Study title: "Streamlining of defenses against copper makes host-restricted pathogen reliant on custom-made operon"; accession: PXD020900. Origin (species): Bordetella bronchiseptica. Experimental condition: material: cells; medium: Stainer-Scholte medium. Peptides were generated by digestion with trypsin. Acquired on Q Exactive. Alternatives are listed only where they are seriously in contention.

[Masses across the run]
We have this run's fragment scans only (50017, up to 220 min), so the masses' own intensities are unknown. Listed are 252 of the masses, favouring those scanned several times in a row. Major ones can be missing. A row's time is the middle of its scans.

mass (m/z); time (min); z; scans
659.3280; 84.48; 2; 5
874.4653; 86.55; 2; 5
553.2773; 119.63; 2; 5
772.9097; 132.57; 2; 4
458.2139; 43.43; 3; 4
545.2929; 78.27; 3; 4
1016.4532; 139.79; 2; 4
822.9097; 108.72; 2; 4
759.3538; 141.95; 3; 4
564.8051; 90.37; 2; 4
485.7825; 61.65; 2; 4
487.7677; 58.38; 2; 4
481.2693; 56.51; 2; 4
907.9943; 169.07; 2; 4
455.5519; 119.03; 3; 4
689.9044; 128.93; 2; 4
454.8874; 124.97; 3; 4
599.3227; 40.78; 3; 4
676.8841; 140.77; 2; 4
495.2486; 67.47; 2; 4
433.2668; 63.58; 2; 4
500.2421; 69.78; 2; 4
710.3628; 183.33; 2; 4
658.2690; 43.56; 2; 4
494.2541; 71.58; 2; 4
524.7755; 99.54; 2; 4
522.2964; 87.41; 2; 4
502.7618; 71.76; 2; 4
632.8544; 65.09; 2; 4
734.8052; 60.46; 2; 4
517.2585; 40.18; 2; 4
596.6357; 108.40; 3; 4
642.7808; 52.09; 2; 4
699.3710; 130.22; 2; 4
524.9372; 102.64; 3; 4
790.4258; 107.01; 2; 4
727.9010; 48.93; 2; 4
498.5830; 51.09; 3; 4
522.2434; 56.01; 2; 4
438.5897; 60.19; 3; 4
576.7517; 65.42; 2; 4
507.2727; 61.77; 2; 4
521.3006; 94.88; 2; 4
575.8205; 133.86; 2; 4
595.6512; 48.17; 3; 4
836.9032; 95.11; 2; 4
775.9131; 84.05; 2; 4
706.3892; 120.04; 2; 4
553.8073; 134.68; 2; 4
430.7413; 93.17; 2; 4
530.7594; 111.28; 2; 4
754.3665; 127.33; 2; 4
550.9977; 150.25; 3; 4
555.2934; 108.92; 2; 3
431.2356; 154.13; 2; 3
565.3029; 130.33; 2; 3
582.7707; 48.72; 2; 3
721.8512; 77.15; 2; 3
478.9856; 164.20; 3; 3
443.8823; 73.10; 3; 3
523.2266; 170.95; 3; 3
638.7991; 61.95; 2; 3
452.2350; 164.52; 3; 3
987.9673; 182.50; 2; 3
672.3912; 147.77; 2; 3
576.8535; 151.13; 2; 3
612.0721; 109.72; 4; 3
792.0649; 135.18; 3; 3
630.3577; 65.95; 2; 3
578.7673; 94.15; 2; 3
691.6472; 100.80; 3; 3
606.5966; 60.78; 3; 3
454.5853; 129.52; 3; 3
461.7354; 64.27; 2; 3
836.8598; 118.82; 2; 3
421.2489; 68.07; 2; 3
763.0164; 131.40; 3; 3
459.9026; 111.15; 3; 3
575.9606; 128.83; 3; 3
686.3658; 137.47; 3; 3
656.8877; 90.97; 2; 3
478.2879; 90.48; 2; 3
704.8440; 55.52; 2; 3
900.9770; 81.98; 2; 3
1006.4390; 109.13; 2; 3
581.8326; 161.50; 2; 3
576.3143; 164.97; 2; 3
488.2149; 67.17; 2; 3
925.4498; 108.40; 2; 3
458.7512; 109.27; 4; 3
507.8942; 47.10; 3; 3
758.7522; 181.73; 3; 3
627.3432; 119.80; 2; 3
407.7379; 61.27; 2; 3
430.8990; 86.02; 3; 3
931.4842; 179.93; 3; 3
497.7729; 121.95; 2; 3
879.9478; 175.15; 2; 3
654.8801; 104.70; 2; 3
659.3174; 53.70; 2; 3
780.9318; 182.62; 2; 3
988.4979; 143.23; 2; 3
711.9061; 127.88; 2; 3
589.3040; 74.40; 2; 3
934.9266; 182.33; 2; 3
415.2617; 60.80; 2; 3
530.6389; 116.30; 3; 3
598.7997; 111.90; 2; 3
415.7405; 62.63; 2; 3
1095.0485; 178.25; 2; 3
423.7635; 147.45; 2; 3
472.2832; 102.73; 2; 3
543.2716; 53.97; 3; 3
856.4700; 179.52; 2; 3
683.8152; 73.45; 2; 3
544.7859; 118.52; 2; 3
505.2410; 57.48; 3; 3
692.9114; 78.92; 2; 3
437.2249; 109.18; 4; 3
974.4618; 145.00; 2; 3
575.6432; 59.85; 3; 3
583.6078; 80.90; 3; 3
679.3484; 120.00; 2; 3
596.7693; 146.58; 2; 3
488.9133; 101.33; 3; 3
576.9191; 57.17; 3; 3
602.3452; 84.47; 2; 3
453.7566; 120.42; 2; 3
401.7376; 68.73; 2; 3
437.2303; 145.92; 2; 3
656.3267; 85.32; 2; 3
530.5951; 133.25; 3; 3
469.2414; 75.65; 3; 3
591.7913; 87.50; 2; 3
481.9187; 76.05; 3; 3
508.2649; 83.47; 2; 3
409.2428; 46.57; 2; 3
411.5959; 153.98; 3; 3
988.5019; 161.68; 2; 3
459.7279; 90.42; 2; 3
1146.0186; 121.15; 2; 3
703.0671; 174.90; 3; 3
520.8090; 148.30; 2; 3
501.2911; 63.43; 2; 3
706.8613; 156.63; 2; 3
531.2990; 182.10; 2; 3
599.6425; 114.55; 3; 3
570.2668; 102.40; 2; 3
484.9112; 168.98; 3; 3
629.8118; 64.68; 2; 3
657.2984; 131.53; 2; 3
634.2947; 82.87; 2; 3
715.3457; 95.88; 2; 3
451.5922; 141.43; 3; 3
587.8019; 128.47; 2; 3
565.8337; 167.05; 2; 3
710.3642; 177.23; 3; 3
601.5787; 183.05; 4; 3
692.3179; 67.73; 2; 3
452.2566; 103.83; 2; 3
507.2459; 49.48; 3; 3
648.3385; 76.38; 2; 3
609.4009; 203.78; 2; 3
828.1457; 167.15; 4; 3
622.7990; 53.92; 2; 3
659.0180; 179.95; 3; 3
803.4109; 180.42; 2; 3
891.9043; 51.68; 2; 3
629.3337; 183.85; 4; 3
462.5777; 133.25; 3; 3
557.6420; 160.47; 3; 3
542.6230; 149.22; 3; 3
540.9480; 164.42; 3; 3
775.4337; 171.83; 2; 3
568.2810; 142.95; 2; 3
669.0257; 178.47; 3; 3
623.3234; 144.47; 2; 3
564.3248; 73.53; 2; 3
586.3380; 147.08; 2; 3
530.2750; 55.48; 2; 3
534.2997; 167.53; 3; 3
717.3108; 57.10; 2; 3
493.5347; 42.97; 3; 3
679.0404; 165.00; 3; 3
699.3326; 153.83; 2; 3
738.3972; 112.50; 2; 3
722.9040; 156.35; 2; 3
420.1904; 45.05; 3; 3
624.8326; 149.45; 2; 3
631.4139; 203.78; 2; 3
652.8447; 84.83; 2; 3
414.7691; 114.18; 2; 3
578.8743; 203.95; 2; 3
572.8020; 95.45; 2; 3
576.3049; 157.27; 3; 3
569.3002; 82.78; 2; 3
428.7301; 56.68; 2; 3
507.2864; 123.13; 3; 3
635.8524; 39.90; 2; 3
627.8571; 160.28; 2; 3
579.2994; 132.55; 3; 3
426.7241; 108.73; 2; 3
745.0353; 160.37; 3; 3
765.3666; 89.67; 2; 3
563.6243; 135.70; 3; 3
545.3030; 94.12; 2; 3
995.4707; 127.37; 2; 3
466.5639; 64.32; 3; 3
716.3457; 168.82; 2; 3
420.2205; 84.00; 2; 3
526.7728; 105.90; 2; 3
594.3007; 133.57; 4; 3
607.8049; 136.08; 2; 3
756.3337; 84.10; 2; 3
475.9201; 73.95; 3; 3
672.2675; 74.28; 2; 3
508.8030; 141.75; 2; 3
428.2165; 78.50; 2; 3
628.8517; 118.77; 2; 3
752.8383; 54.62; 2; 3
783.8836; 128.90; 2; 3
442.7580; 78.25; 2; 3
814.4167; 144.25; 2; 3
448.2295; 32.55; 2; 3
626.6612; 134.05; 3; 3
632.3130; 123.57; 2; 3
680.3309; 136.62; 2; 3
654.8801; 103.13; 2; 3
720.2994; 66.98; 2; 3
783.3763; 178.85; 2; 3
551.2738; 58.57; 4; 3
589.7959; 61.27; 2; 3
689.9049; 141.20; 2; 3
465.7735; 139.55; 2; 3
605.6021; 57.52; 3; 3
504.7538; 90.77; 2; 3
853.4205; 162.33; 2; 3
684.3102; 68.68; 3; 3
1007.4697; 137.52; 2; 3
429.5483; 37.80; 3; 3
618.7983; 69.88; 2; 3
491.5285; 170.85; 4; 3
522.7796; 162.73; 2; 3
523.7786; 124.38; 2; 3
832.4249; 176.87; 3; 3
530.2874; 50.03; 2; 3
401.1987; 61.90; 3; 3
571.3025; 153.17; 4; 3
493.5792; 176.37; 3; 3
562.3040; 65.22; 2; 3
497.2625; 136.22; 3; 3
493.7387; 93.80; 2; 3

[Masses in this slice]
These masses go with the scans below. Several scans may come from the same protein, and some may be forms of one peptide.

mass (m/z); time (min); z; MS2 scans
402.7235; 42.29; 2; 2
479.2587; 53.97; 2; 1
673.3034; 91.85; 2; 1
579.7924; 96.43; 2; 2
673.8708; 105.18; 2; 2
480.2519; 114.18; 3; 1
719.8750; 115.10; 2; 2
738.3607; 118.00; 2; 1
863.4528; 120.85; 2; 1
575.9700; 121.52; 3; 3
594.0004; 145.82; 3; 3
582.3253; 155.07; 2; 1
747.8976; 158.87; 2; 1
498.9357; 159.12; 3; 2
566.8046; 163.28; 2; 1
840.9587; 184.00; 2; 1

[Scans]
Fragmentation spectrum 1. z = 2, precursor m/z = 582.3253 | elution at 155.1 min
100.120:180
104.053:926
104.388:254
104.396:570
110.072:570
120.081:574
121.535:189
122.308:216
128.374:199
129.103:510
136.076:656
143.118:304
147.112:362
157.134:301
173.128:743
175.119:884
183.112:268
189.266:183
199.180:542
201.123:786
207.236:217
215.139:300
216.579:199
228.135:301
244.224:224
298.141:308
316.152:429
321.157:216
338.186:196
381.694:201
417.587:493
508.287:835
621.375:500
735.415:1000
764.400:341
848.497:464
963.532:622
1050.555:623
Peptide candidates:
#1 ISDINLGLYR	99%
From: 3-hydroxyalkanoate synthetase (BB1386, A0A0H3LST1)
Fragment assignments:
100.120:180 [none]
104.053:926 [none]
104.388:254 [none]
104.396:570 [none]
110.072:570 [none]
120.081:574 [none]
121.535:189 [none]
122.308:216 [none]
128.374:199 [none]
129.103:510 [none]
136.076:656 [Y immonium]
143.118:304 [none]
147.112:362 [none]
157.134:301 [none]
173.128:743 [a2]
175.119:884 [y1]
183.112:268 [b2-H2O]
189.266:183 [none]
199.180:542 [none]
201.123:786 [b2]
207.236:217 [none]
215.139:300 [none]
216.579:199 [none]
228.135:301 [int IN]
244.224:224 [none]
298.141:308 [b3-H2O]
316.152:429 [b3]
321.157:216 [y2-NH3]
338.186:196 [y2]
381.694:201 [none]
417.587:493 [none]
508.287:835 [y4]
621.375:500 [y5]
735.415:1000 [y6]
764.400:341 [none]
848.497:464 [y7]
963.532:622 [y8]
1050.555:623 [y9]

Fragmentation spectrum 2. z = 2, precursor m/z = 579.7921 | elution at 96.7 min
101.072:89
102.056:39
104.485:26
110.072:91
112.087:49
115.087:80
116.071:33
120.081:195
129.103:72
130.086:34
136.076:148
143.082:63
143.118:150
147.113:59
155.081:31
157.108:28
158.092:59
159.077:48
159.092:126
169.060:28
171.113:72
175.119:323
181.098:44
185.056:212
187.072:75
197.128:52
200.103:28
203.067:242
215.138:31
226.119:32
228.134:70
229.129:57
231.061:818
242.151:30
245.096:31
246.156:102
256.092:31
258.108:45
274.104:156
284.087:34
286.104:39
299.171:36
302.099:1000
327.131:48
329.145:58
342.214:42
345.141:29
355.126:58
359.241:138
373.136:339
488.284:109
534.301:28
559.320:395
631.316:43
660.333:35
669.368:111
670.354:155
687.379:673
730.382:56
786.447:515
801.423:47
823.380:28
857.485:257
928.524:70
Peptide candidates:
#1 DDAAVQAELAR	99%
From: Pyridoxine 5'-phosphate synthase (pdxJ, Q7WH63)
Fragment assignments:
101.072:89 [Q immonium]
102.056:39 [E immonium]
104.485:26 [none]
110.072:91 [none]
112.087:49 [R-NH3 immonium]
115.087:80 [int AA-CO]
116.071:33 [none]
120.081:195 [none]
129.103:72 [none]
130.086:34 [none]
136.076:148 [none]
143.082:63 [int AA]
143.118:150 [int AV-CO]
147.113:59 [none]
155.081:31 [none]
157.108:28 [y1-H2O]
158.092:59 [y1-NH3]
159.077:48 [int DA-CO]
159.092:126 [none]
169.060:28 [none]
171.113:72 [int AV]
175.119:323 [y1]
181.098:44 [none]
185.056:212 [none]
187.072:75 [int DA]
197.128:52 [none]
200.103:28 [int QA]
203.067:242 [a2]
215.138:31 [none]
226.119:32 [none]
228.134:70 [int VQ]
229.129:57 [y2-NH3]
231.061:818 [b2]
242.151:30 [int AAV]
245.096:31 [none]
246.156:102 [y2]
256.092:31 [none]
258.108:45 [int DAA]
274.104:156 [a3]
284.087:34 [b3-H2O]
286.104:39 [none]
299.171:36 [int AVQ]
302.099:1000 [b3]
327.131:48 [none]
329.145:58 [int QAE]
342.214:42 [y3-NH3]
345.141:29 [a4]
355.126:58 [b4-H2O]
359.241:138 [y3]
373.136:339 [b4]
488.284:109 [y4]
534.301:28 [none]
559.320:395 [y5]
631.316:43 [none]
660.333:35 [none]
669.368:111 [y6-H2O]
670.354:155 [y6-NH3]
687.379:673 [y6]
730.382:56 [none]
786.447:515 [y7]
801.423:47 [none]
823.380:28 [none]
857.485:257 [y8]
928.524:70 [y9]

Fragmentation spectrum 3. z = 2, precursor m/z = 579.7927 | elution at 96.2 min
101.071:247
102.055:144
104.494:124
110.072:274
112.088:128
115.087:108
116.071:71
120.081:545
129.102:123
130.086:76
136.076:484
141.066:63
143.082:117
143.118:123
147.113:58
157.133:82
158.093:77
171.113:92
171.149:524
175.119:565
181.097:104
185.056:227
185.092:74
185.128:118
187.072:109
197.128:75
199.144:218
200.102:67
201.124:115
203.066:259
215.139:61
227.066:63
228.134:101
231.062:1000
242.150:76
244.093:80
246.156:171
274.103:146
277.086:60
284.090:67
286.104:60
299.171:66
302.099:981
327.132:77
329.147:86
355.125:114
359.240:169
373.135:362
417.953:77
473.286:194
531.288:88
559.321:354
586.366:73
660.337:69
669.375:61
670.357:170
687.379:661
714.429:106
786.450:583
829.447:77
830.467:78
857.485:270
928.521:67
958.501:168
Same precursor as scan 2. Shared peaks include scan 2's y1, y2, y3, y5, y6, y7, y8 and y9.
Peptide candidates:
#1 DDAAVQAELAR	99%
From: Pyridoxine 5'-phosphate synthase (pdxJ, Q7WH63)
Fragment assignments:
101.071:247 [Q immonium]
102.055:144 [E immonium]
104.494:124 [none]
110.072:274 [none]
112.088:128 [R-NH3 immonium]
115.087:108 [int AA-CO]
116.071:71 [none]
120.081:545 [none]
129.102:123 [none]
130.086:76 [none]
136.076:484 [none]
141.066:63 [none]
143.082:117 [int AA]
143.118:123 [int AV-CO]
147.113:58 [none]
157.133:82 [int LA-CO]
158.093:77 [y1-NH3]
171.113:92 [int AV]
171.149:524 [none]
175.119:565 [y1]
181.097:104 [none]
185.056:227 [none]
185.092:74 [none]
185.128:118 [int LA]
187.072:109 [int DA]
197.128:75 [none]
199.144:218 [none]
200.102:67 [int QA]
201.124:115 [none]
203.066:259 [a2]
215.139:61 [none]
227.066:63 [none]
228.134:101 [int VQ]
231.062:1000 [b2]
242.150:76 [int AAV]
244.093:80 [none]
246.156:171 [y2]
274.103:146 [a3]
277.086:60 [none]
284.090:67 [b3-H2O]
286.104:60 [none]
299.171:66 [int AVQ]
302.099:981 [b3]
327.132:77 [none]
329.147:86 [int QAE]
355.125:114 [b4-H2O]
359.240:169 [y3]
373.135:362 [b4]
417.953:77 [none]
473.286:194 [none]
531.288:88 [none]
559.321:354 [y5]
586.366:73 [none]
660.337:69 [none]
669.375:61 [y6-H2O]
670.357:170 [y6-NH3]
687.379:661 [y6]
714.429:106 [none]
786.450:583 [y7]
829.447:77 [none]
830.467:78 [none]
857.485:270 [y8]
928.521:67 [y9]
958.501:168 [none]

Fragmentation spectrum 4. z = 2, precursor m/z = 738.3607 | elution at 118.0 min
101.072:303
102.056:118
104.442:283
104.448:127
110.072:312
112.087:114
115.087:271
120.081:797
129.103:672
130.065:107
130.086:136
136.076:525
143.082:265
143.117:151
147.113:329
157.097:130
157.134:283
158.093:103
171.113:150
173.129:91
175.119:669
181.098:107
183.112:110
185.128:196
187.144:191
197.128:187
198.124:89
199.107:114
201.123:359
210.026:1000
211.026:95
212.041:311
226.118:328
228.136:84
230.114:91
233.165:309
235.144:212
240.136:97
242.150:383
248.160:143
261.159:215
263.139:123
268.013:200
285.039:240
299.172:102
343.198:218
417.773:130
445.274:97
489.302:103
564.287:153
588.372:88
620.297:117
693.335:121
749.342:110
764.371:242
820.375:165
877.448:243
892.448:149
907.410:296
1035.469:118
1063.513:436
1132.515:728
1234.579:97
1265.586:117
Peptide candidates:
#1 AAVTPQSAEWMQR as its M+1 isotope	99%
From: 3-hydroxyalkanoate synthetase (BB1386, A0A0H3LST1)
Fragment assignments:
101.072:303 [Q immonium]
102.056:118 [E immonium]
104.442:283 [none]
104.448:127 [none]
110.072:312 [none]
112.087:114 [R-NH3 immonium]
115.087:271 [a2]
120.081:797 [none]
129.103:672 [none]
130.065:107 [none]
130.086:136 [none]
136.076:525 [none]
143.082:265 [b2]
143.117:151 [none]
147.113:329 [none]
157.097:130 [none]
157.134:283 [none]
158.093:103 [y1-NH3]
171.113:150 [none]
173.129:91 [none]
175.119:669 [y1]
181.098:107 [none]
183.112:110 [none]
185.128:196 [none]
187.144:191 [none]
197.128:187 [none]
198.124:89 [none]
199.107:114 [none]
201.123:359 [none]
210.026:1000 [none]
211.026:95 [none]
212.041:311 [none]
226.118:328 [none]
228.136:84 [none]
230.114:91 [none]
233.165:309 [none]
235.144:212 [none]
240.136:97 [none]
242.150:383 [b3]
248.160:143 [none]
261.159:215 [none]
263.139:123 [none]
268.013:200 [none]
285.039:240 [none]
299.172:102 [none]
343.198:218 [b4]
417.773:130 [none]
445.274:97 [none]
489.302:103 [none]
564.287:153 [none]
588.372:88 [none]
620.297:117 [y4]
693.335:121 [y12-H2O²⁺]
749.342:110 [y5]
764.371:242 [none]
820.375:165 [y6]
877.448:243 [none]
892.448:149 [none]
907.410:296 [y7]
1035.469:118 [y8]
1063.513:436 [none]
1132.515:728 [y9]
1234.579:97 [none]
1265.586:117 [none]

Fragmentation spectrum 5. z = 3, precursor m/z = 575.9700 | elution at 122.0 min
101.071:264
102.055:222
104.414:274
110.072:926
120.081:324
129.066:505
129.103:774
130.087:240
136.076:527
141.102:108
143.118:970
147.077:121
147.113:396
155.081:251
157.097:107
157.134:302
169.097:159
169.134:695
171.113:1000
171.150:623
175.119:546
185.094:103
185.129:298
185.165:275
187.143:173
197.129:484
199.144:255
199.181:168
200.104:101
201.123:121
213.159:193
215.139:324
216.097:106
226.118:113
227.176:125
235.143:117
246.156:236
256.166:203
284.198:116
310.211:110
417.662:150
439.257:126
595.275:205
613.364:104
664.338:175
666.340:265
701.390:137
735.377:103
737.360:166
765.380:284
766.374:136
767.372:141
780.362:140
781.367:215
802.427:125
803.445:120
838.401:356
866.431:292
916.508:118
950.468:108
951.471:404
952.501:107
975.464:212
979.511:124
Peptide candidates:
#1 AGAPVIELHTGAYAEAR	90%
From: Pyridoxine 5'-phosphate synthase (pdxJ, Q7WH63)
Fragment assignments:
101.071:264 [a2]
102.055:222 [E immonium]
104.414:274 [none]
110.072:926 [H immonium]
120.081:324 [none]
129.066:505 [b2]
129.103:774 [none]
130.087:240 [none]
136.076:527 [Y immonium]
141.102:108 [none]
143.118:970 [none]
147.077:121 [none]
147.113:396 [none]
155.081:251 [none]
157.097:107 [none]
157.134:302 [none]
169.097:159 [none]
169.134:695 [none]
171.113:1000 [none]
171.150:623 [none]
175.119:546 [y1]
185.094:103 [none]
185.129:298 [none]
185.165:275 [none]
187.143:173 [none]
197.129:484 [none]
199.144:255 [none]
199.181:168 [none]
200.104:101 [b3]
201.123:121 [none]
213.159:193 [none]
215.139:324 [none]
216.097:106 [none]
226.118:113 [int GAP]
227.176:125 [none]
235.143:117 [none]
246.156:236 [y2]
256.166:203 [none]
284.198:116 [none]
310.211:110 [int PVI]
417.662:150 [none]
439.257:126 [int PVIE]
595.275:205 [none]
613.364:104 [none]
664.338:175 [none]
666.340:265 [none]
701.390:137 [none]
735.377:103 [none]
737.360:166 [y7]
765.380:284 [none]
766.374:136 [none]
767.372:141 [none]
780.362:140 [none]
781.367:215 [none]
802.427:125 [none]
803.445:120 [none]
838.401:356 [y8]
866.431:292 [none]
916.508:118 [none]
950.468:108 [none]
951.471:404 [none]
952.501:107 [none]
975.464:212 [y9]
979.511:124 [none]

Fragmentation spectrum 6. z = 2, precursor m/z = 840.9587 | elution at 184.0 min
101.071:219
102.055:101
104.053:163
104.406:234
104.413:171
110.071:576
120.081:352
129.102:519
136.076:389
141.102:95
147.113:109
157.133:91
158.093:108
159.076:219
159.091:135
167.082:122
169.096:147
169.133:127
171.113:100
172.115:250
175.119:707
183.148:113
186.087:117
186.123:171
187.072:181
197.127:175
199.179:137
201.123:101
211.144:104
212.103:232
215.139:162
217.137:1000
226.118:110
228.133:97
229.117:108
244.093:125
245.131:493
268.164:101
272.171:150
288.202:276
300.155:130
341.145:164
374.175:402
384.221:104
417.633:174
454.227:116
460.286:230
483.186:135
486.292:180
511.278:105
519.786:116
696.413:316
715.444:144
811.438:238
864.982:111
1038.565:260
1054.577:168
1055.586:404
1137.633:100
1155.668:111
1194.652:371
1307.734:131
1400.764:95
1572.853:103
Peptide candidates:
#1 MIELGVNIDHVATLR	99%
From: Pyridoxine 5'-phosphate synthase (pdxJ, Q7WH63)
Fragment assignments:
101.071:219 [none]
102.055:101 [E immonium]
104.053:163 [M immonium]
104.406:234 [none]
104.413:171 [none]
110.071:576 [H immonium]
120.081:352 [none]
129.102:519 [none]
136.076:389 [none]
141.102:95 [none]
147.113:109 [none]
157.133:91 [none]
158.093:108 [y1-NH3]
159.076:219 [none]
159.091:135 [none]
167.082:122 [none]
169.096:147 [none]
169.133:127 [none]
171.113:100 [int LG]
172.115:250 [none]
175.119:707 [y1]
183.148:113 [none]
186.087:117 [none]
186.123:171 [none]
187.072:181 [none]
197.127:175 [int TL-H2O]
199.179:137 [none]
201.123:101 [int ID-CO]
211.144:104 [none]
212.103:232 [none]
215.139:162 [int TL]
217.137:1000 [a2]
226.118:110 [none]
228.133:97 [int NI]
229.117:108 [int ID]
244.093:125 [none]
245.131:493 [b2]
268.164:101 [none]
272.171:150 [none]
288.202:276 [y2]
300.155:130 [int ELG]
341.145:164 [none]
374.175:402 [b3]
384.221:104 [int LGVN]
417.633:174 [none]
454.227:116 [none]
460.286:230 [y4]
483.186:135 [none]
486.292:180 [none]
511.278:105 [y9-NH3²⁺]
519.786:116 [y9²⁺]
696.413:316 [y6]
715.444:144 [none]
811.438:238 [y7]
864.982:111 [none]
1038.565:260 [y9]
1054.577:168 [none]
1055.586:404 [none]
1137.633:100 [y10]
1155.668:111 [none]
1194.652:371 [y11]
1307.734:131 [y12]
1400.764:95 [none]
1572.853:103 [none]

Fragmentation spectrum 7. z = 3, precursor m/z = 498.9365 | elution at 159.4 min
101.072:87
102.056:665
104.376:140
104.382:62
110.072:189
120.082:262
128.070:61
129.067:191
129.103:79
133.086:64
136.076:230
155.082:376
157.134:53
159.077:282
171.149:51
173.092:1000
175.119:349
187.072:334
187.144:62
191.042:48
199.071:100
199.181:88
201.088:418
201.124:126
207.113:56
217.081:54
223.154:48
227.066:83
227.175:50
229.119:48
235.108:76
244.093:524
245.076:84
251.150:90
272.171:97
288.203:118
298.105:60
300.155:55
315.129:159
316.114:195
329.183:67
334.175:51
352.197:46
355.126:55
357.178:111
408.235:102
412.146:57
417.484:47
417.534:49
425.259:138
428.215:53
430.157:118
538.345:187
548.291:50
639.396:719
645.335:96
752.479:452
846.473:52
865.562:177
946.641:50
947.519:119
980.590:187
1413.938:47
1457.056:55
Peptide candidates:
#1 AEDAGADLITLHLR	99%
From: Pyridoxine 5'-phosphate synthase (pdxJ, Q7WH63)
Fragment assignments:
101.072:87 [int AG-CO]
102.056:665 [E immonium]
104.376:140 [none]
104.382:62 [none]
110.072:189 [H immonium]
120.082:262 [none]
128.070:61 [none]
129.067:191 [int AG]
129.103:79 [none]
133.086:64 [none]
136.076:230 [none]
155.082:376 [none]
157.134:53 [none]
159.077:282 [int DA-CO]
171.149:51 [none]
173.092:1000 [a2]
175.119:349 [y1]
187.072:334 [int DA]
187.144:62 [none]
191.042:48 [none]
199.071:100 [none]
199.181:88 [int LI-CO]
201.088:418 [b2]
201.124:126 [int DL-CO]
207.113:56 [none]
217.081:54 [int ED-CO]
223.154:48 [int LH-CO]
227.066:83 [int ED-H2O]
227.175:50 [int LI]
229.119:48 [int DL]
235.108:76 [none]
244.093:524 [int DAG]
245.076:84 [int ED]
251.150:90 [int LH]
272.171:97 [none]
288.203:118 [y2]
298.105:60 [b3-H2O]
300.155:55 [int ADL]
315.129:159 [int DAGA]
316.114:195 [b3]
329.183:67 [none]
334.175:51 [none]
352.197:46 [int TLH]
355.126:55 [none]
357.178:111 [int GADL]
408.235:102 [y3-NH3]
412.146:57 [none]
417.484:47 [none]
417.534:49 [none]
425.259:138 [y3]
428.215:53 [none]
430.157:118 [none]
538.345:187 [y4]
548.291:50 [none]
639.396:719 [y5]
645.335:96 [none]
752.479:452 [y6]
846.473:52 [none]
865.562:177 [y7]
946.641:50 [none]
947.519:119 [none]
980.590:187 [y8]
1413.938:47 [none]
1457.056:55 [none]

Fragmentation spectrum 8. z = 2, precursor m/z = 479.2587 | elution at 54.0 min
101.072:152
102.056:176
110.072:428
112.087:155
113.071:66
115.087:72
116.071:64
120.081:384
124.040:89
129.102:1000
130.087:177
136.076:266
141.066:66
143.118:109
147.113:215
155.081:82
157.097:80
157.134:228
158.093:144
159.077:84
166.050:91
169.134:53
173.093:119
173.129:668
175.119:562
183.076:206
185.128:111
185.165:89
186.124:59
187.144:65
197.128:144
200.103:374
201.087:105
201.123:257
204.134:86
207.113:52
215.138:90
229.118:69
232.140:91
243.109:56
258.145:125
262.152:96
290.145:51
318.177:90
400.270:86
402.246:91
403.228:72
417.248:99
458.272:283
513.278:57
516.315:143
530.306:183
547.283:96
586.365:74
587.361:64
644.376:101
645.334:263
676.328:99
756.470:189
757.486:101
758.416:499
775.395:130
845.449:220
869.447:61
Peptide candidates:
#1 AQIDQGGLR	95%
From: 3-hydroxyalkanoate synthetase (BB1386, A0A0H3LST1)
Fragment assignments:
101.072:152 [Q immonium]
102.056:176 [none]
110.072:428 [none]
112.087:155 [R-NH3 immonium]
113.071:66 [none]
115.087:72 [none]
116.071:64 [none]
120.081:384 [none]
124.040:89 [none]
129.102:1000 [none]
130.087:177 [none]
136.076:266 [none]
141.066:66 [none]
143.118:109 [none]
147.113:215 [none]
155.081:82 [none]
157.097:80 [none]
157.134:228 [none]
158.093:144 [y1-NH3]
159.077:84 [none]
166.050:91 [none]
169.134:53 [none]
173.093:119 [none]
173.129:668 [none]
175.119:562 [y1]
183.076:206 [b2-NH3]
185.128:111 [none]
185.165:89 [none]
186.124:59 [none]
187.144:65 [none]
197.128:144 [none]
200.103:374 [b2]
201.087:105 [none]
201.123:257 [none]
204.134:86 [none]
207.113:52 [none]
215.138:90 [none]
229.118:69 [none]
232.140:91 [none]
243.109:56 [int QGG]
258.145:125 [none]
262.152:96 [none]
290.145:51 [none]
318.177:90 [none]
400.270:86 [none]
402.246:91 [y4]
403.228:72 [none]
417.248:99 [none]
458.272:283 [none]
513.278:57 [y5-NH3]
516.315:143 [none]
530.306:183 [y5]
547.283:96 [none]
586.365:74 [none]
587.361:64 [none]
644.376:101 [none]
645.334:263 [y6]
676.328:99 [none]
756.470:189 [none]
757.486:101 [none]
758.416:499 [y7]
775.395:130 [none]
845.449:220 [none]
869.447:61 [y8-NH3]

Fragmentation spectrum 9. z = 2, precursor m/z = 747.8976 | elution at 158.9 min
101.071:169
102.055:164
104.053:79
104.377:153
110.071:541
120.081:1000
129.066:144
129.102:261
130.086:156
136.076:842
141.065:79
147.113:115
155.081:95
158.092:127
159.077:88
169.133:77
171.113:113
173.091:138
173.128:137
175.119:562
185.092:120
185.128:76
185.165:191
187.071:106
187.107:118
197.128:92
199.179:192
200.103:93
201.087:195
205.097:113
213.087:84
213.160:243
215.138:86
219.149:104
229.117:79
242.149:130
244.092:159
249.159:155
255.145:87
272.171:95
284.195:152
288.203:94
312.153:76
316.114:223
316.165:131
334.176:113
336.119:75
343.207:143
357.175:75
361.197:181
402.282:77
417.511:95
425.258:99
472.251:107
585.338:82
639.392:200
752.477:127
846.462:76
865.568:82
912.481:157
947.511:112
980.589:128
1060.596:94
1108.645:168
The same neutral mass as scan 7, in a different charge state. Recurring here: scan 7's b3, y1, y2, y3, y5, y6, y7 and y8.
Peptide candidates:
#1 AEDAGADLITLHLR	99%
From: Pyridoxine 5'-phosphate synthase (pdxJ, Q7WH63)
Fragment assignments:
101.071:169 [none]
102.055:164 [E immonium]
104.053:79 [none]
104.377:153 [none]
110.071:541 [H immonium]
120.081:1000 [none]
129.066:144 [none]
129.102:261 [none]
130.086:156 [none]
136.076:842 [none]
141.065:79 [none]
147.113:115 [none]
155.081:95 [none]
158.092:127 [y1-NH3]
159.077:88 [none]
169.133:77 [none]
171.113:113 [none]
173.091:138 [a2]
173.128:137 [none]
175.119:562 [y1]
185.092:120 [none]
185.128:76 [none]
185.165:191 [none]
187.071:106 [none]
187.107:118 [none]
197.128:92 [none]
199.179:192 [none]
200.103:93 [int AGA]
201.087:195 [b2]
205.097:113 [none]
213.087:84 [none]
213.160:243 [none]
215.138:86 [none]
219.149:104 [none]
229.117:79 [none]
242.149:130 [none]
244.092:159 [int DAG]
249.159:155 [none]
255.145:87 [none]
272.171:95 [none]
284.195:152 [none]
288.203:94 [y2]
312.153:76 [none]
316.114:223 [b3]
316.165:131 [none]
334.176:113 [none]
336.119:75 [none]
343.207:143 [none]
357.175:75 [int GADL]
361.197:181 [none]
402.282:77 [none]
417.511:95 [none]
425.258:99 [y3]
472.251:107 [none]
585.338:82 [none]
639.392:200 [y5]
752.477:127 [y6]
846.462:76 [none]
865.568:82 [y7]
912.481:157 [none]
947.511:112 [none]
980.589:128 [y8]
1060.596:94 [none]
1108.645:168 [y10]
Likely interfering peptide: VSFVLTESLDVKR, charge 2, m/z 746.92; its peaks: b2 187.107, b3 334.176, y3 402.282, y7 846.462, y8 947.511, y9 1060.596

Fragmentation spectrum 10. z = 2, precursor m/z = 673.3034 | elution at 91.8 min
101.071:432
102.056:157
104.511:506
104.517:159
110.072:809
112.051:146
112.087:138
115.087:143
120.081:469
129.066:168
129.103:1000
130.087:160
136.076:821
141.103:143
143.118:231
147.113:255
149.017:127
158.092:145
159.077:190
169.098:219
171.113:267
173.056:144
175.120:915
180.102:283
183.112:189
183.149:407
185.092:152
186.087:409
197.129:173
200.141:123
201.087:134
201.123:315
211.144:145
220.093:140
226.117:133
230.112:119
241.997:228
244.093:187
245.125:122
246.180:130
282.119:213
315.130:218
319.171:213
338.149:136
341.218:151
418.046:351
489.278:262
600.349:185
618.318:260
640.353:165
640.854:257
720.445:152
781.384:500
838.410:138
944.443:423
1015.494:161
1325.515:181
Peptide candidates:
#1 TGDGAYYEAVSGR	99%
From: Membrane-bound metal-dependent hydrolase (L490_1974, A0ABR4RDF4)
Fragment assignments:
101.071:432 [none]
102.056:157 [E immonium]
104.511:506 [none]
104.517:159 [none]
110.072:809 [none]
112.051:146 [none]
112.087:138 [R-NH3 immonium]
115.087:143 [none]
120.081:469 [none]
129.066:168 [none]
129.103:1000 [none]
130.087:160 [none]
136.076:821 [Y immonium]
141.103:143 [none]
143.118:231 [none]
147.113:255 [none]
149.017:127 [none]
158.092:145 [y1-NH3]
159.077:190 [b2]
169.098:219 [none]
171.113:267 [none]
173.056:144 [none]
175.120:915 [y1]
180.102:283 [none]
183.112:189 [none]
183.149:407 [none]
185.092:152 [none]
186.087:409 [none]
197.129:173 [none]
200.141:123 [none]
201.087:134 [none]
201.123:315 [none]
211.144:145 [none]
220.093:140 [none]
226.117:133 [none]
230.112:119 [none]
241.997:228 [none]
244.093:187 [int DGA]
245.125:122 [none]
246.180:130 [none]
282.119:213 [none]
315.130:218 [none]
319.171:213 [y3]
338.149:136 [none]
341.218:151 [none]
418.046:351 [none]
489.278:262 [y5]
600.349:185 [none]
618.318:260 [y6]
640.353:165 [none]
640.854:257 [none]
720.445:152 [none]
781.384:500 [y7]
838.410:138 [none]
944.443:423 [y8]
1015.494:161 [y9]
1325.515:181 [none]

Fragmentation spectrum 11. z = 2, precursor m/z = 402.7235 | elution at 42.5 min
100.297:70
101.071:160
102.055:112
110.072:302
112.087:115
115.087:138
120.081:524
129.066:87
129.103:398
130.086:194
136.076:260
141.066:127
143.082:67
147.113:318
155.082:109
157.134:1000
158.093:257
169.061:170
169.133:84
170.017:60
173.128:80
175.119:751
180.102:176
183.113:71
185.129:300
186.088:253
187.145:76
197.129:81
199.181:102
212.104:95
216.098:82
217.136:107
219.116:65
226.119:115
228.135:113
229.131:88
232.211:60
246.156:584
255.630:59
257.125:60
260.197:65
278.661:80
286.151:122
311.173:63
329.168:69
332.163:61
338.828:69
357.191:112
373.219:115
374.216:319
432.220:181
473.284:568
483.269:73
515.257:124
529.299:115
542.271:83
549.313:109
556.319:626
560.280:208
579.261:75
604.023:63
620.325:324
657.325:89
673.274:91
Peptide candidates:
#1 ALM(+15.99)VQAR	99%
From: Pyridoxine 5'-phosphate synthase (pdxJ, Q7WH63)
Fragment assignments:
100.297:70 [none]
101.071:160 [Q immonium]
102.055:112 [none]
110.072:302 [none]
112.087:115 [R-NH3 immonium]
115.087:138 [none]
120.081:524 [none]
129.066:87 [none]
129.103:398 [none]
130.086:194 [none]
136.076:260 [none]
141.066:127 [none]
143.082:67 [none]
147.113:318 [none]
155.082:109 [none]
157.134:1000 [a2]
158.093:257 [y1-NH3]
169.061:170 [none]
169.133:84 [none]
170.017:60 [none]
173.128:80 [none]
175.119:751 [y1]
180.102:176 [none]
183.113:71 [none]
185.129:300 [b2]
186.088:253 [none]
187.145:76 [none]
197.129:81 [none]
199.181:102 [none]
212.104:95 [none]
216.098:82 [none]
217.136:107 [none]
219.116:65 [none]
226.119:115 [none]
228.135:113 [none]
229.131:88 [y2-NH3]
232.211:60 [none]
246.156:584 [y2]
255.630:59 [none]
257.125:60 [none]
260.197:65 [none]
278.661:80 [none]
286.151:122 [none]
311.173:63 [none]
329.168:69 [none]
332.163:61 [b3]
338.828:69 [none]
357.191:112 [y3-NH3]
373.219:115 [none]
374.216:319 [y3]
432.220:181 [none]
473.284:568 [y4]
483.269:73 [none]
515.257:124 [none]
529.299:115 [none]
542.271:83 [b5-NH3]
549.313:109 [none]
556.319:626 [y5-CH4SO]
560.280:208 [none]
579.261:75 [none]
604.023:63 [none]
620.325:324 [y5]
657.325:89 [none]
673.274:91 [none]

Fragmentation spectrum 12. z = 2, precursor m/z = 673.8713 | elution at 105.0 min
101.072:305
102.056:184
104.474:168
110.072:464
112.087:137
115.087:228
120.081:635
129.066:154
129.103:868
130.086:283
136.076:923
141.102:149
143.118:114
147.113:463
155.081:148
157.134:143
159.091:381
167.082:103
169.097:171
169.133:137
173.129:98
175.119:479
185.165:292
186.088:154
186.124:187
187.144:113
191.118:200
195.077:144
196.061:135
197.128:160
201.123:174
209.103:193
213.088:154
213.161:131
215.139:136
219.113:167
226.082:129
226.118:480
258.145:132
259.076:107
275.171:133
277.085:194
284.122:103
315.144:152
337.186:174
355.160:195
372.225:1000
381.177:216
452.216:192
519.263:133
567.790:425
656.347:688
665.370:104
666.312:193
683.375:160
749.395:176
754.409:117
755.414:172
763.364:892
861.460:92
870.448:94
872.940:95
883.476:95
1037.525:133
Peptide candidates:
#1 IVPPADAPVDPQK	99%
From: 3-hydroxyalkanoate synthetase (BB1386, A0A0H3LST1)
Fragment assignments:
101.072:305 [Q immonium]
102.056:184 [none]
104.474:168 [none]
110.072:464 [none]
112.087:137 [none]
115.087:228 [none]
120.081:635 [none]
129.066:154 [none]
129.103:868 [y1-H2O]
130.086:283 [y1-NH3]
136.076:923 [none]
141.102:149 [none]
143.118:114 [none]
147.113:463 [y1]
155.081:148 [none]
157.134:143 [none]
159.091:381 [none]
167.082:103 [none]
169.097:171 [none]
169.133:137 [none]
173.129:98 [none]
175.119:479 [none]
185.165:292 [a2]
186.088:154 [none]
186.124:187 [none]
187.144:113 [none]
191.118:200 [none]
195.077:144 [none]
196.061:135 [none]
197.128:160 [none]
201.123:174 [none]
209.103:193 [none]
213.088:154 [none]
213.161:131 [b2]
215.139:136 [none]
219.113:167 [none]
226.082:129 [none]
226.118:480 [none]
258.145:132 [y2-NH3]
259.076:107 [none]
275.171:133 [y2]
277.085:194 [none]
284.122:103 [int PAD]
315.144:152 [none]
337.186:174 [none]
355.160:195 [int PADA]
372.225:1000 [y3]
381.177:216 [int PPAD]
452.216:192 [int PPADA]
519.263:133 [y10²⁺]
567.790:425 [y11²⁺]
656.347:688 [none]
665.370:104 [y6-H2O]
666.312:193 [none]
683.375:160 [y6]
749.395:176 [none]
754.409:117 [y7]
755.414:172 [none]
763.364:892 [none]
861.460:92 [none]
870.448:94 [none]
872.940:95 [none]
883.476:95 [none]
1037.525:133 [y10]

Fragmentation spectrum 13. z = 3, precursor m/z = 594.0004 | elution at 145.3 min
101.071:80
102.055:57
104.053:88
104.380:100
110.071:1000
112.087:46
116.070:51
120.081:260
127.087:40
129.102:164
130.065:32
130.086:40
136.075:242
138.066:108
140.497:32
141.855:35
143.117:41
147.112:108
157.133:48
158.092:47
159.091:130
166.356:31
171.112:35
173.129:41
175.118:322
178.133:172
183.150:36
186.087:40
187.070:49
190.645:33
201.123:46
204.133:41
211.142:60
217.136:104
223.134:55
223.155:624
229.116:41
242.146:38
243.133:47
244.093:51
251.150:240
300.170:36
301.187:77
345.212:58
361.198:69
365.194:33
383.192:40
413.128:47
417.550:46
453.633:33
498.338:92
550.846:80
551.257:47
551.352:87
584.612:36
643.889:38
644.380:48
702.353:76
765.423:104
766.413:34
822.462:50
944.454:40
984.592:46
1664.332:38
Peptide candidates:
#1 HIQDADVYAIRPLLR	90%
From: Pyridoxine 5'-phosphate synthase (pdxJ, Q7WH63)
Fragment assignments:
101.071:80 [Q immonium]
102.055:57 [none]
104.053:88 [none]
104.380:100 [none]
110.071:1000 [H immonium]
112.087:46 [R-NH3 immonium]
116.070:51 [none]
120.081:260 [none]
127.087:40 [none]
129.102:164 [none]
130.065:32 [none]
130.086:40 [none]
136.075:242 [Y immonium]
138.066:108 [none]
140.497:32 [none]
141.855:35 [none]
143.117:41 [none]
147.112:108 [none]
157.133:48 [none]
158.092:47 [y1-NH3]
159.091:130 [none]
166.356:31 [none]
171.112:35 [none]
173.129:41 [none]
175.118:322 [y1]
178.133:172 [none]
183.150:36 [int PL-CO]
186.087:40 [none]
187.070:49 [int DA]
190.645:33 [none]
201.123:46 [none]
204.133:41 [none]
211.142:60 [int PL]
217.136:104 [none]
223.134:55 [none]
223.155:624 [a2]
229.116:41 [none]
242.146:38 [none]
243.133:47 [none]
244.093:51 [int QD]
251.150:240 [b2]
300.170:36 [none]
301.187:77 [none]
345.212:58 [none]
361.198:69 [b3-H2O]
365.194:33 [none]
383.192:40 [none]
413.128:47 [none]
417.550:46 [none]
453.633:33 [none]
498.338:92 [y4]
550.846:80 [y9²⁺]
551.257:47 [none]
551.352:87 [y9²⁺ isotope]
584.612:36 [none]
643.889:38 [none]
644.380:48 [none]
702.353:76 [none]
765.423:104 [y13²⁺]
766.413:34 [none]
822.462:50 [none]
944.454:40 [none]
984.592:46 [y8-NH3]
1664.332:38 [none]

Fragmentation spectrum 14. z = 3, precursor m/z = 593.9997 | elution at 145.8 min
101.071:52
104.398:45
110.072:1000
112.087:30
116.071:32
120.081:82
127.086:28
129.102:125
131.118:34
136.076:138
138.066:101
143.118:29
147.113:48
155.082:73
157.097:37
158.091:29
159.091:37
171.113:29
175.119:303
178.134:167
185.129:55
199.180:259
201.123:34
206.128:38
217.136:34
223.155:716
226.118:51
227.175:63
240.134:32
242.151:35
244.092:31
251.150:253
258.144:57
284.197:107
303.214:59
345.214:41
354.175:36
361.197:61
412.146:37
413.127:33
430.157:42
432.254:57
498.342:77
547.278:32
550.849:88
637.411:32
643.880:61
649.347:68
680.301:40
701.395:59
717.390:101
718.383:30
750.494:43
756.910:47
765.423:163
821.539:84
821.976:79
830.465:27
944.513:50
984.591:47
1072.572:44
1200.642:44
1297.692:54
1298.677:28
Same precursor as scan 13. The peaks in common include that scan's b2, y1, y4, y9²⁺ and y13²⁺.
Peptide candidates:
#1 HIQDADVYAIRPLLR	99%
From: Pyridoxine 5'-phosphate synthase (pdxJ, Q7WH63)
Fragment assignments:
101.071:52 [Q immonium]
104.398:45 [none]
110.072:1000 [H immonium]
112.087:30 [R-NH3 immonium]
116.071:32 [none]
120.081:82 [none]
127.086:28 [none]
129.102:125 [none]
131.118:34 [none]
136.076:138 [Y immonium]
138.066:101 [none]
143.118:29 [none]
147.113:48 [none]
155.082:73 [none]
157.097:37 [none]
158.091:29 [y1-NH3]
159.091:37 [none]
171.113:29 [none]
175.119:303 [y1]
178.134:167 [none]
185.129:55 [int AI]
199.180:259 [int LL-CO]
201.123:34 [none]
206.128:38 [none]
217.136:34 [none]
223.155:716 [a2]
226.118:51 [none]
227.175:63 [int LL]
240.134:32 [none]
242.151:35 [int IQ]
244.092:31 [int QD]
251.150:253 [b2]
258.144:57 [none]
284.197:107 [none]
303.214:59 [none]
345.214:41 [none]
354.175:36 [none]
361.197:61 [b3-H2O]
412.146:37 [none]
413.127:33 [none]
430.157:42 [int QDAD]
432.254:57 [none]
498.342:77 [y4]
547.278:32 [none]
550.849:88 [y9²⁺]
637.411:32 [y5-NH3]
643.880:61 [y11²⁺]
649.347:68 [none]
680.301:40 [b6]
701.395:59 [y12²⁺]
717.390:101 [none]
718.383:30 [none]
750.494:43 [y6-NH3]
756.910:47 [y13-NH3²⁺]
765.423:163 [y13²⁺]
821.539:84 [y7-NH3]
821.976:79 [y14²⁺]
830.465:27 [none]
944.513:50 [none]
984.591:47 [y8-NH3]
1072.572:44 [none]
1200.642:44 [none]
1297.692:54 [none]
1298.677:28 [none]

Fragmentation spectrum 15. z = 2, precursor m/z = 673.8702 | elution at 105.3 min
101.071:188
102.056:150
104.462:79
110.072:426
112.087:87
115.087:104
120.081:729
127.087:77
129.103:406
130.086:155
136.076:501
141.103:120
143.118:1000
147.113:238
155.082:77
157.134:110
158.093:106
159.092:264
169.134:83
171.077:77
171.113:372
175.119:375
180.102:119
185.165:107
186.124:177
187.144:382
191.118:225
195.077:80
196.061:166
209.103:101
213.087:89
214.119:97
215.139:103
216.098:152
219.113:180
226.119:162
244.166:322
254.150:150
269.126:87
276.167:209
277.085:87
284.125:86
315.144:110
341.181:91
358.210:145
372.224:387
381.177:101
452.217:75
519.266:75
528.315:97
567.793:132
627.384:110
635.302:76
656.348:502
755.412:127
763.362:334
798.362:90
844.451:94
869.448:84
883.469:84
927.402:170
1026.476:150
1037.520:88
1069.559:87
Same precursor as scan 12 and at about the same time. Shared peaks include that scan's y1, y3, y10, y10²⁺ and y11²⁺.
Peptide candidates:
#1 IVPPADAPVDPQK	90%
From: 3-hydroxyalkanoate synthetase (BB1386, A0A0H3LST1)
Fragment assignments:
101.071:188 [Q immonium]
102.056:150 [none]
104.462:79 [none]
110.072:426 [none]
112.087:87 [none]
115.087:104 [none]
120.081:729 [none]
127.087:77 [none]
129.103:406 [y1-H2O]
130.086:155 [y1-NH3]
136.076:501 [none]
141.103:120 [none]
143.118:1000 [none]
147.113:238 [y1]
155.082:77 [none]
157.134:110 [none]
158.093:106 [none]
159.092:264 [none]
169.134:83 [none]
171.077:77 [none]
171.113:372 [none]
175.119:375 [none]
180.102:119 [none]
185.165:107 [a2]
186.124:177 [none]
187.144:382 [none]
191.118:225 [none]
195.077:80 [none]
196.061:166 [none]
209.103:101 [none]
213.087:89 [none]
214.119:97 [none]
215.139:103 [none]
216.098:152 [none]
219.113:180 [none]
226.119:162 [none]
244.166:322 [none]
254.150:150 [none]
269.126:87 [none]
276.167:209 [none]
277.085:87 [none]
284.125:86 [none]
315.144:110 [none]
341.181:91 [none]
358.210:145 [none]
372.224:387 [y3]
381.177:101 [none]
452.217:75 [none]
519.266:75 [y10²⁺]
528.315:97 [none]
567.793:132 [y11²⁺]
627.384:110 [none]
635.302:76 [none]
656.348:502 [none]
755.412:127 [none]
763.362:334 [none]
798.362:90 [none]
844.451:94 [none]
869.448:84 [none]
883.469:84 [none]
927.402:170 [none]
1026.476:150 [none]
1037.520:88 [y10]
1069.559:87 [none]

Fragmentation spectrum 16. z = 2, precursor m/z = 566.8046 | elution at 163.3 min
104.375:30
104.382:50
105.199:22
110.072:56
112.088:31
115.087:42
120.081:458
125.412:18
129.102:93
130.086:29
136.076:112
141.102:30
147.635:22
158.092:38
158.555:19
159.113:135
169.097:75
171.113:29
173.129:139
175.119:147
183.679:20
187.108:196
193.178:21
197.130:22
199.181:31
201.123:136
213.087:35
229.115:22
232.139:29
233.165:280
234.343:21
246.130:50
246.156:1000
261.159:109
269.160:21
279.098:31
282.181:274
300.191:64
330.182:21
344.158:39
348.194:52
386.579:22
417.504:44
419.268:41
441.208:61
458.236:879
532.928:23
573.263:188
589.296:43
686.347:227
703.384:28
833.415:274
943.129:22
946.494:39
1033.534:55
Peptide candidates:
#1 VSLFIDPDAR	99%
From: Pyridoxine 5'-phosphate synthase (pdxJ, Q7WH63)
Fragment assignments:
104.375:30 [none]
104.382:50 [none]
105.199:22 [none]
110.072:56 [none]
112.088:31 [R-NH3 immonium]
115.087:42 [none]
120.081:458 [F immonium]
125.412:18 [none]
129.102:93 [none]
130.086:29 [none]
136.076:112 [none]
141.102:30 [none]
147.635:22 [none]
158.092:38 [y1-NH3]
158.555:19 [none]
159.113:135 [a2]
169.097:75 [b2-H2O]
171.113:29 [none]
173.129:139 [int SL-CO]
175.119:147 [y1]
183.679:20 [none]
187.108:196 [b2]
193.178:21 [none]
197.130:22 [none]
199.181:31 [none]
201.123:136 [int SL]
213.087:35 [int DP]
229.115:22 [none]
232.139:29 [none]
233.165:280 [int LF-CO]
234.343:21 [none]
246.130:50 [none]
246.156:1000 [y2]
261.159:109 [int LF]
269.160:21 [none]
279.098:31 [none]
282.181:274 [b3-H2O]
300.191:64 [b3]
330.182:21 [int SLF-H2O]
344.158:39 [y3-NH3]
348.194:52 [int SLF]
386.579:22 [none]
417.504:44 [none]
419.268:41 [none]
441.208:61 [y4-NH3]
458.236:879 [y4]
532.928:23 [none]
573.263:188 [y5]
589.296:43 [none]
686.347:227 [y6]
703.384:28 [none]
833.415:274 [y7]
943.129:22 [none]
946.494:39 [y8]
1033.534:55 [y9]

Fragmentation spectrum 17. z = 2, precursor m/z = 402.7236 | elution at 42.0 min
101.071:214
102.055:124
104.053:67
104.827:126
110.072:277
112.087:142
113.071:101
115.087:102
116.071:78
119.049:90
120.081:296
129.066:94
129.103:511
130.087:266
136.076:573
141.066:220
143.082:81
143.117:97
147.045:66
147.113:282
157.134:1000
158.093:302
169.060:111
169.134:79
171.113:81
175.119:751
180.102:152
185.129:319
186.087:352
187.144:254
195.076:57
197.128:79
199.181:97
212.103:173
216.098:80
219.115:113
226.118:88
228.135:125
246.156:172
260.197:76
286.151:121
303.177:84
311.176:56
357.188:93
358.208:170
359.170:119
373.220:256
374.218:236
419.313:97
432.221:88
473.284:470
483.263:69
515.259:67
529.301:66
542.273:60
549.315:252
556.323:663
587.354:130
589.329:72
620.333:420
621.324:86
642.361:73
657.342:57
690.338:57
The same precursor as scan 11. Shared peaks include scan 11's b2, y1, y2, y3 and y4.
Peptide candidates:
#1 ALM(+15.99)VQAR	98%
From: Pyridoxine 5'-phosphate synthase (pdxJ, Q7WH63)
Fragment assignments:
101.071:214 [Q immonium]
102.055:124 [none]
104.053:67 [M immonium]
104.827:126 [none]
110.072:277 [none]
112.087:142 [R-NH3 immonium]
113.071:101 [none]
115.087:102 [none]
116.071:78 [none]
119.049:90 [none]
120.081:296 [none]
129.066:94 [none]
129.103:511 [none]
130.087:266 [none]
136.076:573 [none]
141.066:220 [none]
143.082:81 [none]
143.117:97 [none]
147.045:66 [none]
147.113:282 [none]
157.134:1000 [a2]
158.093:302 [y1-NH3]
169.060:111 [none]
169.134:79 [none]
171.113:81 [none]
175.119:751 [y1]
180.102:152 [none]
185.129:319 [b2]
186.087:352 [none]
187.144:254 [none]
195.076:57 [none]
197.128:79 [none]
199.181:97 [none]
212.103:173 [none]
216.098:80 [none]
219.115:113 [none]
226.118:88 [none]
228.135:125 [none]
246.156:172 [y2]
260.197:76 [none]
286.151:121 [none]
303.177:84 [none]
311.176:56 [none]
357.188:93 [y3-NH3]
358.208:170 [none]
359.170:119 [none]
373.220:256 [none]
374.218:236 [y3]
419.313:97 [none]
432.221:88 [none]
473.284:470 [y4]
483.263:69 [none]
515.259:67 [none]
529.301:66 [none]
542.273:60 [none]
549.315:252 [none]
556.323:663 [y5-CH4SO]
587.354:130 [none]
589.329:72 [none]
620.333:420 [none]
621.324:86 [none]
642.361:73 [none]
657.342:57 [none]
690.338:57 [none]

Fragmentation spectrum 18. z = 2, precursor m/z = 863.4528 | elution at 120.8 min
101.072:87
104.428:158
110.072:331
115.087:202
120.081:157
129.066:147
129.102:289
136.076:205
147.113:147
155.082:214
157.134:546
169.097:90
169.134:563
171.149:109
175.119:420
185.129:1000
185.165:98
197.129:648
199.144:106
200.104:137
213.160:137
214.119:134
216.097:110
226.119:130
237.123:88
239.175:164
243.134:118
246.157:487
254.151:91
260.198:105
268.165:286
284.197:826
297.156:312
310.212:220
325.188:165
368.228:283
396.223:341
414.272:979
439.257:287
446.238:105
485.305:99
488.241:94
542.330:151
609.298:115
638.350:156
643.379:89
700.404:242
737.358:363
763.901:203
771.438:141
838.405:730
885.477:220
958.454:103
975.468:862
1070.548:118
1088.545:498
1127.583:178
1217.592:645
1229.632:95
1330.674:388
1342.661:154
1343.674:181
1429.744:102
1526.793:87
Same neutral mass as scan 5, in a different charge state. Shared peaks include that scan's b2, b3, y1, y2, y7, y8 and y9.
Peptide candidates:
#1 AGAPVIELHTGAYAEAR	99%
From: Pyridoxine 5'-phosphate synthase (pdxJ, Q7WH63)
Fragment assignments:
101.072:87 [a2]
104.428:158 [none]
110.072:331 [H immonium]
115.087:202 [none]
120.081:157 [none]
129.066:147 [b2]
129.102:289 [none]
136.076:205 [Y immonium]
147.113:147 [none]
155.082:214 [none]
157.134:546 [none]
169.097:90 [int AP]
169.134:563 [int PV-CO]
171.149:109 [none]
175.119:420 [y1]
185.129:1000 [none]
185.165:98 [int VI-CO]
197.129:648 [int PV]
199.144:106 [none]
200.104:137 [b3]
213.160:137 [int VI]
214.119:134 [none]
216.097:110 [none]
226.119:130 [int GAP]
237.123:88 [none]
239.175:164 [none]
243.134:118 [int IE]
246.157:487 [y2]
254.151:91 [none]
260.198:105 [none]
268.165:286 [int APV]
284.197:826 [none]
297.156:312 [b4]
310.212:220 [int PVI]
325.188:165 [int GAPV]
368.228:283 [a5]
396.223:341 [b5]
414.272:979 [none]
439.257:287 [int PVIE]
446.238:105 [y4]
485.305:99 [none]
488.241:94 [y9²⁺]
542.330:151 [none]
609.298:115 [y5]
638.350:156 [b7]
643.379:89 [none]
700.404:242 [none]
737.358:363 [y7]
763.901:203 [y14²⁺]
771.438:141 [none]
838.405:730 [y8]
885.477:220 [none]
958.454:103 [none]
975.468:862 [y9]
1070.548:118 [y10-H2O]
1088.545:498 [y10]
1127.583:178 [none]
1217.592:645 [y11]
1229.632:95 [none]
1330.674:388 [y12]
1342.661:154 [none]
1343.674:181 [none]
1429.744:102 [y13]
1526.793:87 [y14]
Likely interfering peptide: ALVVNTGNANAGTGAPGLK, charge 2, m/z 862.97; its peaks: y1 147.113, b2 185.129, y2 260.198, b3 284.197, y4 414.272, y5 485.305, y6 542.330, y7 643.379, y8 700.404, y9 771.438, y10 885.477, y13 1127.583

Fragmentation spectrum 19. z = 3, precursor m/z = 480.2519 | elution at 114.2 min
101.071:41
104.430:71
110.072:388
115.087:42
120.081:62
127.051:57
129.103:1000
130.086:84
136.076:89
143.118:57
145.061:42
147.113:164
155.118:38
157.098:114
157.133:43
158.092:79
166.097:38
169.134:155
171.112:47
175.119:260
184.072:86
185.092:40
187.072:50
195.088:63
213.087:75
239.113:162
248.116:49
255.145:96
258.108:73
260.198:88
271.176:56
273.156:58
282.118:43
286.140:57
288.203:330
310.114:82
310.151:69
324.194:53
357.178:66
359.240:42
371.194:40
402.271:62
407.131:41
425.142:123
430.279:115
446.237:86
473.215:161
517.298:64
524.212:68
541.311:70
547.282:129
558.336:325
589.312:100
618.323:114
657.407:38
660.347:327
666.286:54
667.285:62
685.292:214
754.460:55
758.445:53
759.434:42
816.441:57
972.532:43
Peptide candidates:
#1 HTAYPDPVQAALR	99%
From: Pyridoxine 5'-phosphate synthase (pdxJ, Q7WH63)
Fragment assignments:
101.071:41 [Q immonium]
104.430:71 [none]
110.072:388 [H immonium]
115.087:42 [none]
120.081:62 [none]
127.051:57 [none]
129.103:1000 [none]
130.086:84 [none]
136.076:89 [Y immonium]
143.118:57 [none]
145.061:42 [none]
147.113:164 [none]
155.118:38 [none]
157.098:114 [none]
157.133:43 [none]
158.092:79 [y1-NH3]
166.097:38 [none]
169.134:155 [none]
171.112:47 [none]
175.119:260 [y1]
184.072:86 [none]
185.092:40 [none]
187.072:50 [none]
195.088:63 [none]
213.087:75 [none]
239.113:162 [b2]
248.116:49 [none]
255.145:96 [none]
258.108:73 [none]
260.198:88 [none]
271.176:56 [y2-NH3]
273.156:58 [none]
282.118:43 [none]
286.140:57 [none]
288.203:330 [y2]
310.114:82 [none]
310.151:69 [b3]
324.194:53 [none]
357.178:66 [none]
359.240:42 [y3]
371.194:40 [none]
402.271:62 [none]
407.131:41 [none]
425.142:123 [none]
430.279:115 [y4]
446.237:86 [none]
473.215:161 [b4]
517.298:64 [none]
524.212:68 [none]
541.311:70 [y5-NH3]
547.282:129 [none]
558.336:325 [y5]
589.312:100 [none]
618.323:114 [none]
657.407:38 [y6]
660.347:327 [none]
666.286:54 [none]
667.285:62 [b6-H2O]
685.292:214 [b6]
754.460:55 [y7]
758.445:53 [none]
759.434:42 [none]
816.441:57 [none]
972.532:43 [none]

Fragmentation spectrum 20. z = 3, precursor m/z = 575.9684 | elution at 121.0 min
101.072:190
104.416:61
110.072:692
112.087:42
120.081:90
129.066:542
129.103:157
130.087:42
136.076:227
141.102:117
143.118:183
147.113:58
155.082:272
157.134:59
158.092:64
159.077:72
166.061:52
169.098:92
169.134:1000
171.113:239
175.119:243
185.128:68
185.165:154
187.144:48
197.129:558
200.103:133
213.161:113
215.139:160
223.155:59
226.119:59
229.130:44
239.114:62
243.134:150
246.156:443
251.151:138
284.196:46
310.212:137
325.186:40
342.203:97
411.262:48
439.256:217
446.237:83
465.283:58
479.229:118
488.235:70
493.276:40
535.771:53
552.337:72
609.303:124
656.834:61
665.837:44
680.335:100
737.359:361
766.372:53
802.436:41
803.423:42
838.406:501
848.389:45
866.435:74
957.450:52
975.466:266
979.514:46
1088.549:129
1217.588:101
The same precursor as scan 5. The peaks in common include scan 5's b2, b3, y1, y2, y7, y8 and y9.
Peptide candidates:
#1 AGAPVIELHTGAYAEAR	99%
From: Pyridoxine 5'-phosphate synthase (pdxJ, Q7WH63)
Fragment assignments:
101.072:190 [a2]
104.416:61 [none]
110.072:692 [H immonium]
112.087:42 [R-NH3 immonium]
120.081:90 [none]
129.066:542 [b2]
129.103:157 [none]
130.087:42 [none]
136.076:227 [Y immonium]
141.102:117 [int AP-CO]
143.118:183 [none]
147.113:58 [none]
155.082:272 [none]
157.134:59 [none]
158.092:64 [y1-NH3]
159.077:72 [int TG]
166.061:52 [none]
169.098:92 [int AP]
169.134:1000 [int PV-CO]
171.113:239 [none]
175.119:243 [y1]
185.128:68 [none]
185.165:154 [int VI-CO]
187.144:48 [none]
197.129:558 [int PV]
200.103:133 [b3]
213.161:113 [int VI]
215.139:160 [int IE-CO]
223.155:59 [int LH-CO]
226.119:59 [int GAP]
229.130:44 [y2-NH3]
239.114:62 [int HT]
243.134:150 [int IE]
246.156:443 [y2]
251.151:138 [int LH]
284.196:46 [none]
310.212:137 [int PVI]
325.186:40 [int GAPV]
342.203:97 [int VIE]
411.262:48 [none]
439.256:217 [int PVIE]
446.237:83 [y4]
465.283:58 [none]
479.229:118 [y9-H2O²⁺]
488.235:70 [y9²⁺]
493.276:40 [int IELH]
535.771:53 [y10-H2O²⁺]
552.337:72 [int PVIEL]
609.303:124 [y5]
656.834:61 [y12-H2O²⁺]
665.837:44 [y12²⁺]
680.335:100 [y6]
737.359:361 [y7]
766.372:53 [none]
802.436:41 [none]
803.423:42 [none]
838.406:501 [y8]
848.389:45 [none]
866.435:74 [none]
957.450:52 [y9-H2O]
975.466:266 [y9]
979.514:46 [none]
1088.549:129 [y10]
1217.588:101 [y11]

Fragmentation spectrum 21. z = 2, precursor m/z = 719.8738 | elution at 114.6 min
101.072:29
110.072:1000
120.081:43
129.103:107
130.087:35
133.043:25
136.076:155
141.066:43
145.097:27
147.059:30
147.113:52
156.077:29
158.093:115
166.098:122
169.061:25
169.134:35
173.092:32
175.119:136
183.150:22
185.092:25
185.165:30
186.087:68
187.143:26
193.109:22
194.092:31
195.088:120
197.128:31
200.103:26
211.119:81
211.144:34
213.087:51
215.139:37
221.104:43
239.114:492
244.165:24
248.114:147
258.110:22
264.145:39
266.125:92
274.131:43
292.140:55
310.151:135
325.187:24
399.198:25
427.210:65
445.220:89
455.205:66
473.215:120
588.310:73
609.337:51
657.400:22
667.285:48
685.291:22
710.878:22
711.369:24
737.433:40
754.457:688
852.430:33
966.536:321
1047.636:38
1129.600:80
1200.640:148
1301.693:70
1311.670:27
Same neutral mass as scan 19, at another charge and at about the same time. Shared peaks include scan 19's b2, b3, b4, b6, y1, y6 and y7.
Peptide candidates:
#1 HTAYPDPVQAALR	99%
From: Pyridoxine 5'-phosphate synthase (pdxJ, Q7WH63)
Fragment assignments:
101.072:29 [Q immonium]
110.072:1000 [H immonium]
120.081:43 [none]
129.103:107 [none]
130.087:35 [none]
133.043:25 [none]
136.076:155 [Y immonium]
141.066:43 [none]
145.097:27 [int TA-CO]
147.059:30 [none]
147.113:52 [none]
156.077:29 [none]
158.093:115 [y1-NH3]
166.098:122 [none]
169.061:25 [none]
169.134:35 [int PV-CO]
173.092:32 [int TA]
175.119:136 [y1]
183.150:22 [none]
185.092:25 [int PD-CO]
185.165:30 [none]
186.087:68 [none]
187.143:26 [none]
193.109:22 [none]
194.092:31 [none]
195.088:120 [none]
197.128:31 [int PV]
200.103:26 [int QA]
211.119:81 [a2]
211.144:34 [none]
213.087:51 [int PD]
215.139:37 [none]
221.104:43 [b2-H2O]
239.114:492 [b2]
244.165:24 [none]
248.114:147 [none]
258.110:22 [none]
264.145:39 [none]
266.125:92 [none]
274.131:43 [none]
292.140:55 [b3-H2O]
310.151:135 [b3]
325.187:24 [int PVQ]
399.198:25 [none]
427.210:65 [none]
445.220:89 [a4]
455.205:66 [b4-H2O]
473.215:120 [b4]
588.310:73 [none]
609.337:51 [none]
657.400:22 [y6]
667.285:48 [b6-H2O]
685.291:22 [b6]
710.878:22 [none]
711.369:24 [precursor-NH3²⁺]
737.433:40 [y7-NH3]
754.457:688 [y7]
852.430:33 [none]
966.536:321 [y9]
1047.636:38 [none]
1129.600:80 [y10]
1200.640:148 [y11]
1301.693:70 [y12]
1311.670:27 [none]

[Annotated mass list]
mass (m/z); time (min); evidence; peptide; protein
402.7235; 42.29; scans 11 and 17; ALM(+15.99)VQAR; pdxJ
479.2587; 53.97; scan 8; AQIDQGGLR; 3-hydroxyalkanoate synthetase (A0A0H3LST1)
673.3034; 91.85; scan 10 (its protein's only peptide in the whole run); TGDGAYYEAVSGR; Membrane-bound metal-dependent hydrolase (A0ABR4RDF4) (rests on one peptide)
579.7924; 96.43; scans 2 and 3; DDAAVQAELAR; pdxJ
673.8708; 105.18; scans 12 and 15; IVPPADAPVDPQK; 3-hydroxyalkanoate synthetase (A0A0H3LST1)
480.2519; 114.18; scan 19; HTAYPDPVQAALR; pdxJ
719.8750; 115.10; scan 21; HTAYPDPVQAALR; pdxJ
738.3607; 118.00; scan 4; AAVTPQSAEWMQR as its M+1 isotope; 3-hydroxyalkanoate synthetase (A0A0H3LST1)
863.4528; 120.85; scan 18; AGAPVIELHTGAYAEAR; pdxJ
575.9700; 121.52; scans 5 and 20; AGAPVIELHTGAYAEAR; pdxJ
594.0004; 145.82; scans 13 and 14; HIQDADVYAIRPLLR; pdxJ
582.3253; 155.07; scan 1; ISDINLGLYR; 3-hydroxyalkanoate synthetase (A0A0H3LST1)
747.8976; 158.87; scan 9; AEDAGADLITLHLR; pdxJ
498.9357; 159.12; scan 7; AEDAGADLITLHLR; pdxJ
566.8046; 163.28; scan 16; VSLFIDPDAR; pdxJ
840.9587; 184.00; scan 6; MIELGVNIDHVATLR; pdxJ

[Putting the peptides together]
- Scans 1, 4, 8, 12 and 15: 4 peptides of 3-hydroxyalkanoate synthetase (BB1386, A0A0H3LST1). These scans cover residues 90-102, 467-476, 485-497 and 613-621 of its 776 residues.
- Scans 2, 3, 5, 6, 7, 9, 11, 13, 14, 16, 17, 18, 19, 20 and 21: 8 peptides of Pyridoxine 5'-phosphate synthase (pdxJ, Q7WH63). These scans cover residues 1-15, 19-45, 50-64, 128-137, 145-172 and 234-240 of its 248 residues.